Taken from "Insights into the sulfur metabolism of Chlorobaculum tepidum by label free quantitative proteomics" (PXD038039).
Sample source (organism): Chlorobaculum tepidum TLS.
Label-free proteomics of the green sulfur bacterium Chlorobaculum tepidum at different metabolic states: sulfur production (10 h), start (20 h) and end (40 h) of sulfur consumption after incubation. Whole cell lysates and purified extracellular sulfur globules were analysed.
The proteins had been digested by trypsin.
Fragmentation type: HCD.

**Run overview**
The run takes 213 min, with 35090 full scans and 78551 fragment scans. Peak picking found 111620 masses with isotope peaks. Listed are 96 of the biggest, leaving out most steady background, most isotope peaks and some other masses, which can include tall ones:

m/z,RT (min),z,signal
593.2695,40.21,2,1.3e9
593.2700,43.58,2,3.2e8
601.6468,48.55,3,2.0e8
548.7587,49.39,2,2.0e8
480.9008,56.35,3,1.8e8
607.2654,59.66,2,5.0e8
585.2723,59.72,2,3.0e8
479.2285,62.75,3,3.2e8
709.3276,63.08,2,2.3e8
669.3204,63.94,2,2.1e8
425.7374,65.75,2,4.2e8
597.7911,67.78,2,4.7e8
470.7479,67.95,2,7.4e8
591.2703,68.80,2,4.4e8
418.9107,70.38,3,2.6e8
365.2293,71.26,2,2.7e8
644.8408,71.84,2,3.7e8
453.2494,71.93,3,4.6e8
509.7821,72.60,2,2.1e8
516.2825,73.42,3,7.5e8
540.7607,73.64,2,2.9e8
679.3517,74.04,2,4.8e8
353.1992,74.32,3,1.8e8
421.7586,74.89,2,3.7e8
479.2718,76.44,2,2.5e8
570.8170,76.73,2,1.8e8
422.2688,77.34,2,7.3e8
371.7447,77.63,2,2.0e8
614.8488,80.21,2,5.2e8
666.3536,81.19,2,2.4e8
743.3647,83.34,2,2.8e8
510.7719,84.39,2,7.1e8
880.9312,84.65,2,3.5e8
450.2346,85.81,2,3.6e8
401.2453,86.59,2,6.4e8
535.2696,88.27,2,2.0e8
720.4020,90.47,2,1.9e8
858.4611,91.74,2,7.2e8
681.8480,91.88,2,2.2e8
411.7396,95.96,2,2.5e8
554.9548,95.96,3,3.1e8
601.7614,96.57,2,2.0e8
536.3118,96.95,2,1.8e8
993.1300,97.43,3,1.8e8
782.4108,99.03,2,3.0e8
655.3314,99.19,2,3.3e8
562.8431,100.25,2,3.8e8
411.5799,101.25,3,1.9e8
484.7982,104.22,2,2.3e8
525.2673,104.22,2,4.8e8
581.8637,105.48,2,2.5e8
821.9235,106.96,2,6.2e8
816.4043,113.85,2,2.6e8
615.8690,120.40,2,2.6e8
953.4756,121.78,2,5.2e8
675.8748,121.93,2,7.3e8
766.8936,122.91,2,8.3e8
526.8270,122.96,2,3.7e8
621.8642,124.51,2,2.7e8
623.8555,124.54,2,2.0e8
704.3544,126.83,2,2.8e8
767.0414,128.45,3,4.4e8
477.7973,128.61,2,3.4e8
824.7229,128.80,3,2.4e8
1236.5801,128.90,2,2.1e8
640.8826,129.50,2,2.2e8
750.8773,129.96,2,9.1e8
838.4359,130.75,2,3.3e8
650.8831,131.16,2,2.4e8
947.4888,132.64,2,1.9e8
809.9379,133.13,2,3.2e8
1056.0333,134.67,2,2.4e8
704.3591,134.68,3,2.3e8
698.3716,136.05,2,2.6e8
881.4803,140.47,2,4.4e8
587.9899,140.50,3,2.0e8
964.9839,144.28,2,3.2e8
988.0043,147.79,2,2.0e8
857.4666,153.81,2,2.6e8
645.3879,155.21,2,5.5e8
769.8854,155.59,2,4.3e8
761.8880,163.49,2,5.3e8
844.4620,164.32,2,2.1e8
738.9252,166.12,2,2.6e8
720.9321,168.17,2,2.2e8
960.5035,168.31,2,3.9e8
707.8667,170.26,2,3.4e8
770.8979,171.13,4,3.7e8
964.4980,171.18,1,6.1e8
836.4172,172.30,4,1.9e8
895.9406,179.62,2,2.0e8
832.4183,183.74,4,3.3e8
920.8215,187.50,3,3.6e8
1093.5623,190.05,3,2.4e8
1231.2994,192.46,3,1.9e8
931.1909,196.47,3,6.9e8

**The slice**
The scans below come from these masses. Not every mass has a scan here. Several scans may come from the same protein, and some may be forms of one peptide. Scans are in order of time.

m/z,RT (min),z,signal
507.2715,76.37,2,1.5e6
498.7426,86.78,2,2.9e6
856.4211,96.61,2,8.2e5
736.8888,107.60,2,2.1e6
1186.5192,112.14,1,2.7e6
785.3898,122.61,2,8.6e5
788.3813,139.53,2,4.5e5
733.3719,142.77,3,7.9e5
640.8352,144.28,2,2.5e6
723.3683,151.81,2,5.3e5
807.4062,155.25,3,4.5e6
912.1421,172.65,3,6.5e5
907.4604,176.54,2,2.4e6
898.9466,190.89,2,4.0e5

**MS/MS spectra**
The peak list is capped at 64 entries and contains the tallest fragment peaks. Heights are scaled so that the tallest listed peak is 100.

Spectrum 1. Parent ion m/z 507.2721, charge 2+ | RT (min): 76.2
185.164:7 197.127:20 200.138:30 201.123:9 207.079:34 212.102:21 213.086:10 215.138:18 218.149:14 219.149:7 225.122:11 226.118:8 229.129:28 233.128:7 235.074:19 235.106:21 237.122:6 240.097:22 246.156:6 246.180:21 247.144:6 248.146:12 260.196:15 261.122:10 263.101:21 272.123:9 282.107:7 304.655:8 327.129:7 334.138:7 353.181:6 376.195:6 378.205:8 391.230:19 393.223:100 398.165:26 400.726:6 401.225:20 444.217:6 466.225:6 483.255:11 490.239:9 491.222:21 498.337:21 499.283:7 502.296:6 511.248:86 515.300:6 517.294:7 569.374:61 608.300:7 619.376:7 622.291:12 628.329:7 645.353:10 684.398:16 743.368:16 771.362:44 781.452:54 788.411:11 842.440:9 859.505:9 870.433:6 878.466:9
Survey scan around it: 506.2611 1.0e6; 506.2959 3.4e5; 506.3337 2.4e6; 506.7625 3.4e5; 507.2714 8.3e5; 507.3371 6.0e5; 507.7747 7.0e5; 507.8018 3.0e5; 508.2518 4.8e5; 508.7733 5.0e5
Proposed peptide: unknown

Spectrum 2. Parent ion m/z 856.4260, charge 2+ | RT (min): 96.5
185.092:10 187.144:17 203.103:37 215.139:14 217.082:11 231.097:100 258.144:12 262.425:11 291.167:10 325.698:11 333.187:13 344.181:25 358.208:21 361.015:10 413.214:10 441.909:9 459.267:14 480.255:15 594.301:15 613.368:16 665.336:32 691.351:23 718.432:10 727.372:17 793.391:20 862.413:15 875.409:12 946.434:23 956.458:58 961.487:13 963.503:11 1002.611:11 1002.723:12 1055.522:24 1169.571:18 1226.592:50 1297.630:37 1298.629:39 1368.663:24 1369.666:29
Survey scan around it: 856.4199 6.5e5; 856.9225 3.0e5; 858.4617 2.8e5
Proposed peptide: TEIAAGNVYQANFTGR
Reliability: 0.99
Alternative assignments: none found
From: Para-aminobenzoate synthetase, putative (CT1712, Q8KBS1)
Fragment ions: 231.097 b2, 956.458 y8, 1226.592 y11, 1298.629 y12+i, 203.103 a2, 1297.630 y12, 665.336 y6, 1369.666 y13+i, 344.181 b3, 1368.663 y13, 1055.522 y9, 793.391 y7, 1169.571 y10, 594.301 y5, 480.255 y4, 333.187 y3

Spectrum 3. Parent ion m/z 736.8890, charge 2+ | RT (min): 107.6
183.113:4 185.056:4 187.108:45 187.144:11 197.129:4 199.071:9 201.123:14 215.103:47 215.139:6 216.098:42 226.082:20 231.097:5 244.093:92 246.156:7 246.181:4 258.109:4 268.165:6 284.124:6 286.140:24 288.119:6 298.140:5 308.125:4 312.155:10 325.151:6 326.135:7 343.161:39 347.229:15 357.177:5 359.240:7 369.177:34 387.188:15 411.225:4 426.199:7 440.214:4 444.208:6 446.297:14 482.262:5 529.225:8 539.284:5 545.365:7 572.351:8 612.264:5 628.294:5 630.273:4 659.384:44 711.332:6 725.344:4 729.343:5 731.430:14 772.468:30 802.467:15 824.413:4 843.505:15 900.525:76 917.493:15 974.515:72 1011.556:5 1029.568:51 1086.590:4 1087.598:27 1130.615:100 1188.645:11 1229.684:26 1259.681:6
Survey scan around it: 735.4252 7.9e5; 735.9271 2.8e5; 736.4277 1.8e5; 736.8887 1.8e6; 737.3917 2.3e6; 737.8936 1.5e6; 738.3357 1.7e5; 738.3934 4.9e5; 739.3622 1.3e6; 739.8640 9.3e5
Proposed peptide: NEVTEGAISNVLAR
Reliability: 0.99
Alternative assignments: none found
From: Para-aminobenzoate synthetase, putative (CT1712, Q8KBS1)
Fragment ions: 1130.615 y11, 244.093 b2, 900.525 y9, 1029.568 y10, 659.384 y6, 216.098 a2, 343.161 b3, 772.468 y7, 1229.684 y12, 226.082 b2-H2O, 843.505 y8, 201.123 int VT, 572.351 y5, 326.135 b3-NH3, 359.240 y3, 426.199 b4-H2O, 246.156 y2, 444.208 b4, 288.119 int TEG, 325.151 b3-H2O, 612.264 b6-H2O, 1011.556 y10-H2O, 231.097 int TE, 183.113 int VT-H2O, 630.273 b6, 258.109 int EGA
Probably mixed in: DVATLGDAGEVVTVK (2+), giving 215.103 b2, 246.181 y2, 286.140 b3, 347.229 y3, 387.188 b4, 446.297 y4, 545.365 y5, 731.430 y7, 802.467 y8, 917.493 y9, 974.515 y10, 1087.598 y11, 1188.645 y12, 1259.681 y13

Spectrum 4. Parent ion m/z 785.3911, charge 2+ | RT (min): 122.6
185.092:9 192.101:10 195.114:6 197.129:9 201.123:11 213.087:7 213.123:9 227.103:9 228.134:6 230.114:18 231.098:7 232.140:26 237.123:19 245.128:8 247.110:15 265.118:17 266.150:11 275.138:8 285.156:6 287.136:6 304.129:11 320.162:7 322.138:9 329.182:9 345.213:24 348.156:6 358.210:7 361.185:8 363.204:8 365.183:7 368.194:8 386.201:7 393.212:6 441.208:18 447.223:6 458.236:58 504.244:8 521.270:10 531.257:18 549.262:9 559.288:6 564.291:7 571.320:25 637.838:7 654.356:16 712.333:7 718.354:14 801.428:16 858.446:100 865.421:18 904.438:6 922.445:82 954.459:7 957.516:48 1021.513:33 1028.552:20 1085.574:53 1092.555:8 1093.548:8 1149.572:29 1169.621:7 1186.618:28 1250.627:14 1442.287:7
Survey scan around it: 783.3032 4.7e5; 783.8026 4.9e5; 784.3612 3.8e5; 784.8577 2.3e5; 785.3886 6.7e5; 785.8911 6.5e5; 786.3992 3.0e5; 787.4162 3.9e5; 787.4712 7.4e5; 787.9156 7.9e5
Proposed peptide: GVYTGAVGFM(+15.99)LPEGR
Reliability: 0.99
Alternative assignments: none found
From: Para-aminobenzoate synthetase, putative (CT1712, Q8KBS1)
Fragment ions: 858.446 y8-CH4SO, 922.445 y8, 458.236 y4, 1085.574 y11-CH4SO, 957.516 y9-CH4SO, 1021.513 y9, 1149.572 y11, 1186.618 y12-CH4SO, 232.140 y2, 571.320 y5, 1028.552 y10-CH4SO, 230.114 int TGA, 531.257 b6-H2O, 865.421 y7, 441.208 y4-NH3, 654.356 y6-CH4SO, 801.428 y7-CH4SO, 718.354 y6, 1250.627 y12, 304.129 int YTG-H2O, 521.270 a6, 322.138 int YTG, 329.182 int TGAV, 549.262 b6, 361.185 y3, 1092.555 y10, 320.162 b3, 904.438 y8-H2O, 228.134 int GAV, 285.156 int GAVG

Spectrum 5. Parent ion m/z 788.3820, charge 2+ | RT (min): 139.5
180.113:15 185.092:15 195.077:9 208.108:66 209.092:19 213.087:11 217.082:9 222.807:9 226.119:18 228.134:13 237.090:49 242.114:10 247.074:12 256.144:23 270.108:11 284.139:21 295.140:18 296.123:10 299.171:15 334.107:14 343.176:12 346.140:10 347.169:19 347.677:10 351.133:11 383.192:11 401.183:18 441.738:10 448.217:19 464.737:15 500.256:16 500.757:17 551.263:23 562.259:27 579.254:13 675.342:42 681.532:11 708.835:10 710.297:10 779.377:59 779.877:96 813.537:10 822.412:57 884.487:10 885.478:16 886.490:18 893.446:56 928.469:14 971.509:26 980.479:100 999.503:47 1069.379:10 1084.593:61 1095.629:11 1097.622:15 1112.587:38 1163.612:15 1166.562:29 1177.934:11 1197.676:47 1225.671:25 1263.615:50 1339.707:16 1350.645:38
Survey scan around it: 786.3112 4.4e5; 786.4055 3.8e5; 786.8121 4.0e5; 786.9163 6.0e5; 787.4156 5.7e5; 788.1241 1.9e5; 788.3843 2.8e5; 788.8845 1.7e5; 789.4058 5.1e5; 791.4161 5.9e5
Proposed peptide: QPSPWSAFLNTGDR
Reliability: 0.99
Alternative assignments: none found
From: Para-aminobenzoate synthetase, putative (CT1712, Q8KBS1)
Fragment ions: 980.479 y9, 779.877 parent-NH3(2+), 208.108 b2-H2O, 779.377 parent-H2O(2+), 822.412 y7, 893.446 y8, 1263.615 y11, 675.342 y6, 1350.645 y12, 1166.562 y10, 562.259 y5, 256.144 int PW-CO, 284.139 int PW, 209.092 b2-NH3, 347.169 y3, 448.217 y4, 295.140 b3-H2O, 226.119 b2, 185.092 int PS, 228.134 int LN, 579.254 b5-NH3, 296.123 b3-NH3
Probably mixed in: AMRPSGTLNAIINAM(+15.99) (2+), giving 237.090 y2, 351.133 y3, 928.469 b9, 999.503 b10, 1112.587 b11, 1225.671 b12

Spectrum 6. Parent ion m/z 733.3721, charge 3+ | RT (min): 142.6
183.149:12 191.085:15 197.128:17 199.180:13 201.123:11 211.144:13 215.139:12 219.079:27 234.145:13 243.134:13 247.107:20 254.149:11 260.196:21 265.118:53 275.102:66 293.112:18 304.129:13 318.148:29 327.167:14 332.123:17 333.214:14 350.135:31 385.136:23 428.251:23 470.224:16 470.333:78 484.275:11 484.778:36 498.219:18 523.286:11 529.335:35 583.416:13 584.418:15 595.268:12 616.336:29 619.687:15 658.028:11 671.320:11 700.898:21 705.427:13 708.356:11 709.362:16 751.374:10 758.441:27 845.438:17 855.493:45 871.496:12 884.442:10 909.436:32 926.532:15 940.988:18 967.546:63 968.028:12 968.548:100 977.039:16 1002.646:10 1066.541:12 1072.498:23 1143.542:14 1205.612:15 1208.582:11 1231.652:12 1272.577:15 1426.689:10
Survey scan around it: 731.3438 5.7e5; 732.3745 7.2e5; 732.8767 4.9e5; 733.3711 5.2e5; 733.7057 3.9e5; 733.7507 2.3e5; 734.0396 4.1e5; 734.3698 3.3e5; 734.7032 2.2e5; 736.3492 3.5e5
Proposed peptide: M(+15.99)AVIELVDYAEAPSAAPVVSK, carrying a sodium ion in place of a proton (+21.982 Da) at an undetermined site
Reliability: 0.90
Alternative assignments: none found
From: Large ribosomal subunit protein bL17 (rplQ, Q8KAJ9)
Fragment ions: 855.493 y9, 529.335 y5, 909.436 b8, 318.148 b3, 219.079 b2, 758.441 y8, 428.251 y9(2+), 1072.498 b9, 940.988 y18(2+), 845.438 b8-CH4SO, 1272.577 b11, 926.532 y10, 191.085 a2, 327.167 int APSA, 1143.542 b10, 333.214 y3, 234.145 y2, 523.286 int PSAAPV, 1208.582 b11-CH4SO, 254.149 b3-CH4SO, 1426.689 y14, 884.442 y17(2+)

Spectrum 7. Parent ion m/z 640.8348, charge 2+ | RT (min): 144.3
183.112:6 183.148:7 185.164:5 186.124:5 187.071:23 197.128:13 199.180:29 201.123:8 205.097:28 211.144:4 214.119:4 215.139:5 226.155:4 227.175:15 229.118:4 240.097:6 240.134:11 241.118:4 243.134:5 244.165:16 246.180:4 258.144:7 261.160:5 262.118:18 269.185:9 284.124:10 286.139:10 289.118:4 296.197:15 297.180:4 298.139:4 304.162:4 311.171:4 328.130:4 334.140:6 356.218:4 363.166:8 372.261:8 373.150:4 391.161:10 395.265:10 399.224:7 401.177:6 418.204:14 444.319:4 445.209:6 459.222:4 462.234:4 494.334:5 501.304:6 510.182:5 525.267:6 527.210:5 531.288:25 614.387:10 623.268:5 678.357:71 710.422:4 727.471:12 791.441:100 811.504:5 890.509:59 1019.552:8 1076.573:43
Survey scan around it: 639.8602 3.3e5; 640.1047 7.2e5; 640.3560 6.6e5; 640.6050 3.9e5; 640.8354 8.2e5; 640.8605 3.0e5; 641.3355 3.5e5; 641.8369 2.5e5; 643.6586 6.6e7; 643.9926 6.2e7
Proposed peptide: GFGEVLFLNER
Reliability: 0.99
Alternative assignments: none found
From: Para-aminobenzoate synthetase, putative (CT1712, Q8KBS1)
Fragment ions: 791.441 y6, 678.357 y5, 890.509 y7, 1076.573 y9, 205.097 b2, 531.288 y4, 187.071 int GE, 262.118 b3, 418.204 y3, 286.139 int GEV, 391.161 b4, 1019.552 y8, 363.166 a4, 201.123 int EV-CO, 399.224 int GEVL, 401.177 y3-NH3, 334.140 int FGE, 261.160 int LF, 229.118 int EV, 373.150 b4-H2O, 304.162 y2
Probably mixed in: LLEQEGYKPVNVDTMLLLEKPK (4+), giving 227.175 b2, 244.165 y2, 356.218 b3, 372.261 y3, 501.304 y4, 614.387 y5, 727.471 y6

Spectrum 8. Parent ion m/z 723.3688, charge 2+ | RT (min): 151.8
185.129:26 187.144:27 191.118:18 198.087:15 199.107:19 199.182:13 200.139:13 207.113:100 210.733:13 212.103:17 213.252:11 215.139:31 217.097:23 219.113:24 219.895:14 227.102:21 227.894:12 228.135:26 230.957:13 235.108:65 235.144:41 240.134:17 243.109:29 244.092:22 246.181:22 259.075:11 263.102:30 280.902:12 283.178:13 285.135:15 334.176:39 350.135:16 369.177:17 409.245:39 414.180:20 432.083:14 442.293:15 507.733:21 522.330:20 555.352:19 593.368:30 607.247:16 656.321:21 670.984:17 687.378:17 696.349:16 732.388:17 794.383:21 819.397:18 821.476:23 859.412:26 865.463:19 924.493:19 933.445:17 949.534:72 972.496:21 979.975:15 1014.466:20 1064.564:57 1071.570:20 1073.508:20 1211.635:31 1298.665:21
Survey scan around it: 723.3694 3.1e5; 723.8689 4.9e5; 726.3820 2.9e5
Proposed peptide: FSFDGAVEALYVK
Reliability: 0.99
Alternative assignments: none found
From: Para-aminobenzoate synthetase, putative (CT1712, Q8KBS1)
Fragment ions: 207.113 a2, 949.534 y9, 235.108 b2, 1064.564 y10, 409.245 y3, 1211.635 y11, 593.368 y5, 228.135 int GAV, 821.476 y7, 217.097 b2-H2O, 244.092 int DGA, 246.181 y2, 1298.665 y12, 522.330 y4, 350.135 int SFD, 607.247 b6-H2O

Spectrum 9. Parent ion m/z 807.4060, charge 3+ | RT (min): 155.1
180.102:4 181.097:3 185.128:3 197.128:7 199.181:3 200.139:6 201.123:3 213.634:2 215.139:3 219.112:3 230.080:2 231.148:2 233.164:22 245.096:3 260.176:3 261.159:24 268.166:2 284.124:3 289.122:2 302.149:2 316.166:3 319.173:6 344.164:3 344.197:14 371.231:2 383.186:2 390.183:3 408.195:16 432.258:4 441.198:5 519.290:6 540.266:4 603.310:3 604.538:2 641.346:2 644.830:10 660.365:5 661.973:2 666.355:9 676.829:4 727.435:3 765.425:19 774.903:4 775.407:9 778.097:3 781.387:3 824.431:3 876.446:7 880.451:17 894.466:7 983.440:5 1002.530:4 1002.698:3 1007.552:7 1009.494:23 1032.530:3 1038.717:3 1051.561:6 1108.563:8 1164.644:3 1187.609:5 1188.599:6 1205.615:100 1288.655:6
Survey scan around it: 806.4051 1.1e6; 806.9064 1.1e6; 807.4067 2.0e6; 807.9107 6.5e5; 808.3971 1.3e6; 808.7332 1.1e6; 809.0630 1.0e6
Proposed peptide: LTLSHDGGILITSEPFDFDASGK
Reliability: 0.60
Alternative assignments: none of these (0.40)
From: Para-aminobenzoate synthetase, putative (CT1712, Q8KBS1), if the peptide is right
Fragment ions: 894.466 b9, 197.128 b2-H2O, 1007.552 b10, 983.440 y9, 215.139 b2, 781.387 b8

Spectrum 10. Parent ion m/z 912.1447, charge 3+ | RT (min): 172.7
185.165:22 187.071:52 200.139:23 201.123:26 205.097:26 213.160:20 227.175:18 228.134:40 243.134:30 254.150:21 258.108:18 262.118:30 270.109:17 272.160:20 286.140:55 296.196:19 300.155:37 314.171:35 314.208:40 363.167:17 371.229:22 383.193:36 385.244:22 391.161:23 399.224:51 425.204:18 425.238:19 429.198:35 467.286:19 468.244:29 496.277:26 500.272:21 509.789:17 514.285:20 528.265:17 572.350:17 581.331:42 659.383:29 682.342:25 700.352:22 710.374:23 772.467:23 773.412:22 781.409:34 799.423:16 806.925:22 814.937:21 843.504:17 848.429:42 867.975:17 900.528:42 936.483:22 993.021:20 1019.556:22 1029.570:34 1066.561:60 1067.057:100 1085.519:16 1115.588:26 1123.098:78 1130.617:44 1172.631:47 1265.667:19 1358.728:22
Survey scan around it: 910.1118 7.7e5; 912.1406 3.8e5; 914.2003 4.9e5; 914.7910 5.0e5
Against scan 3, the neutral mass is about 1261.65 Da heavier. Recurring here: scan 3's y5, y6, y7, y8, y9, y10 and y11.
Proposed peptide: GFGEVLFLNERNEVTEGAISNVLAR
Reliability: 0.99
Alternative assignments: none found
From: Para-aminobenzoate synthetase, putative (CT1712, Q8KBS1)
Fragment ions: 1067.057 y19(2+)+i, 1123.098 y20(2+), 1066.561 y19(2+), 286.140 int GEV, 399.224 int GEVL, 1172.631 y21(2+), 1130.617 y11, 900.528 y9, 1029.570 y10, 262.118 b3, 659.383 y6, 205.097 b2, 772.467 y7, 391.161 b4, 936.483 y17(2+), 1358.728 y13, 254.150 int AIS-H2O, 814.937 y15(2+), 993.021 y18(2+), 272.160 int AIS, 1265.667 y23(2+), 258.108 int EGA, 572.350 y5, 363.167 a4, 843.504 y8

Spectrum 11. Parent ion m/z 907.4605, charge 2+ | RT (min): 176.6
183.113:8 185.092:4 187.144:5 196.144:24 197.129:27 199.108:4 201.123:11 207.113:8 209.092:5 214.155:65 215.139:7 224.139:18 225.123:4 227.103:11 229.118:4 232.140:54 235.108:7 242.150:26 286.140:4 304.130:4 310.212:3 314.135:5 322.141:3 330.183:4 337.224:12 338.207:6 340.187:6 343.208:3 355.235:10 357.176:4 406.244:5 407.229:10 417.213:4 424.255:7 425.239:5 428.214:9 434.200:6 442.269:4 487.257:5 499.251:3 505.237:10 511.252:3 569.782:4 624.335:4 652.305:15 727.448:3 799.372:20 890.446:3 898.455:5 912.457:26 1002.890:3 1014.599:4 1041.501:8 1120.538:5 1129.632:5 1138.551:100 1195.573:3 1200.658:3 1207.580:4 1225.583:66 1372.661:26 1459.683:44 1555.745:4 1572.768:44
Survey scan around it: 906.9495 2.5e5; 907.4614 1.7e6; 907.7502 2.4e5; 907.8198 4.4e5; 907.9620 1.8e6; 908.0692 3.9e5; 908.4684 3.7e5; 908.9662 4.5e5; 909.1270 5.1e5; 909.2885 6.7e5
Proposed peptide: QILSFSPELFFASDGR
Reliability: 0.99
Alternative assignments: none found
From: Para-aminobenzoate synthetase, putative (CT1712, Q8KBS1)
Fragment ions: 1138.551 y10, 1225.583 y11, 214.155 a2, 232.140 y2, 1572.768 y14, 1459.683 y13, 912.457 y8, 1372.661 y12, 242.150 b2, 799.372 y7, 224.139 b2-H2O, 652.305 y6, 337.224 b3-H2O, 227.103 int PE, 201.123 int LS, 355.235 b3, 505.237 y5, 183.113 int LS-H2O, 1041.501 y9, 207.113 int SF-CO, 424.255 b4-H2O, 235.108 int SF, 338.207 b3-NH3, 340.187 int PEL, 434.200 y4, 898.455 parent-H2O(2+), 487.257 int PELF, 425.239 b4-NH3, 209.092 int PE-H2O, 1120.538 y10-H2O, 314.135 int SPE, 442.269 b4, 225.123 b2-NH3, 1207.580 y11-H2O, 1555.745 y14-NH3, 304.130 int SFS-H2O, 185.092 int SP, 569.782 y10(2+), 199.108 int PE-CO, 322.141 int SFS
Probably mixed in: DLQAIAPEGVQILGDADTSVVSVVAPR (3+), giving 229.118 b2, 343.208 y3, 357.176 b3, 428.214 b4, 727.448 y7, 1014.599 y10, 1200.658 y12

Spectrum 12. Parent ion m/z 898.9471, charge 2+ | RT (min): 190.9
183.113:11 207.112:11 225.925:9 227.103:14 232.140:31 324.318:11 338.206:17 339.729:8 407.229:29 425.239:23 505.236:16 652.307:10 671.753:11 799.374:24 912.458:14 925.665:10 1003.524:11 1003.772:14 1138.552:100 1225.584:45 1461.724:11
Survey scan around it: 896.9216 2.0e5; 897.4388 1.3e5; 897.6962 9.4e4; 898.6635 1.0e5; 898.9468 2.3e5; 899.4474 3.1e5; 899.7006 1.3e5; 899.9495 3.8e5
Relative to scan 11, this peptide measures about 17.03 Da lighter. Recurring here: scan 11's y2, y5, y6, y7, y8, y10 and y11. Moved by the same mass: scan 11's b3 to 338.206, b4 to 425.239.
Proposed peptide: (-17.03)-QILSFSPELFFASDGR
Reliability: 0.99
Alternative assignments: none found
From: Para-aminobenzoate synthetase, putative (CT1712, Q8KBS1)
Fragment ions: 1138.552 y10, 1225.584 y11, 232.140 y2, 407.229 b4-H2O, 799.374 y7, 425.239 b4, 338.206 b3, 505.236 y5, 227.103 int PE, 912.458 y8, 207.112 b2-H2O, 652.307 y6

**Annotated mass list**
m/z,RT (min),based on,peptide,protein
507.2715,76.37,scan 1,no label,-
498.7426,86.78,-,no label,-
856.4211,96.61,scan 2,TEIAAGNVYQANFTGR,"Para-aminobenzoate synthetase, putative (Q8KBS1)"
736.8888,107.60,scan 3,NEVTEGAISNVLAR,"Para-aminobenzoate synthetase, putative (Q8KBS1)"
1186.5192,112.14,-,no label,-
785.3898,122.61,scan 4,GVYTGAVGFM(+15.99)LPEGR,"Para-aminobenzoate synthetase, putative (Q8KBS1)"
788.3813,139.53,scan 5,QPSPWSAFLNTGDR,"Para-aminobenzoate synthetase, putative (Q8KBS1)"
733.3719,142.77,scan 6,M(+15.99)AVIELVDYAEAPSAAPVVSK with a sodium ion in place of a proton (+21.982 Da); the site is not settled,rplQ
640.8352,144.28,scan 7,GFGEVLFLNER,"Para-aminobenzoate synthetase, putative (Q8KBS1)"
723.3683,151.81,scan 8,FSFDGAVEALYVK,"Para-aminobenzoate synthetase, putative (Q8KBS1)"
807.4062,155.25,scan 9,LTLSHDGGILITSEPFDFDASGK (uncertain),"Para-aminobenzoate synthetase, putative (Q8KBS1), if the peptide is right"
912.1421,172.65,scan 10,GFGEVLFLNERNEVTEGAISNVLAR,"Para-aminobenzoate synthetase, putative (Q8KBS1)"
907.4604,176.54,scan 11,QILSFSPELFFASDGR,"Para-aminobenzoate synthetase, putative (Q8KBS1)"
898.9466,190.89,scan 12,(-17.03)-QILSFSPELFFASDGR,"Para-aminobenzoate synthetase, putative (Q8KBS1)"

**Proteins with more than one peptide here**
- Scans 2, 3, 4, 5, 7, 8, 10, 11 and 12: 8 peptides of Para-aminobenzoate synthetase, putative (CT1712, Q8KBS1). These scans cover residues 161-176, 179-191, 196-225, 347-361 and 540-564 of its 628 residues. Scan 9 may belong here too.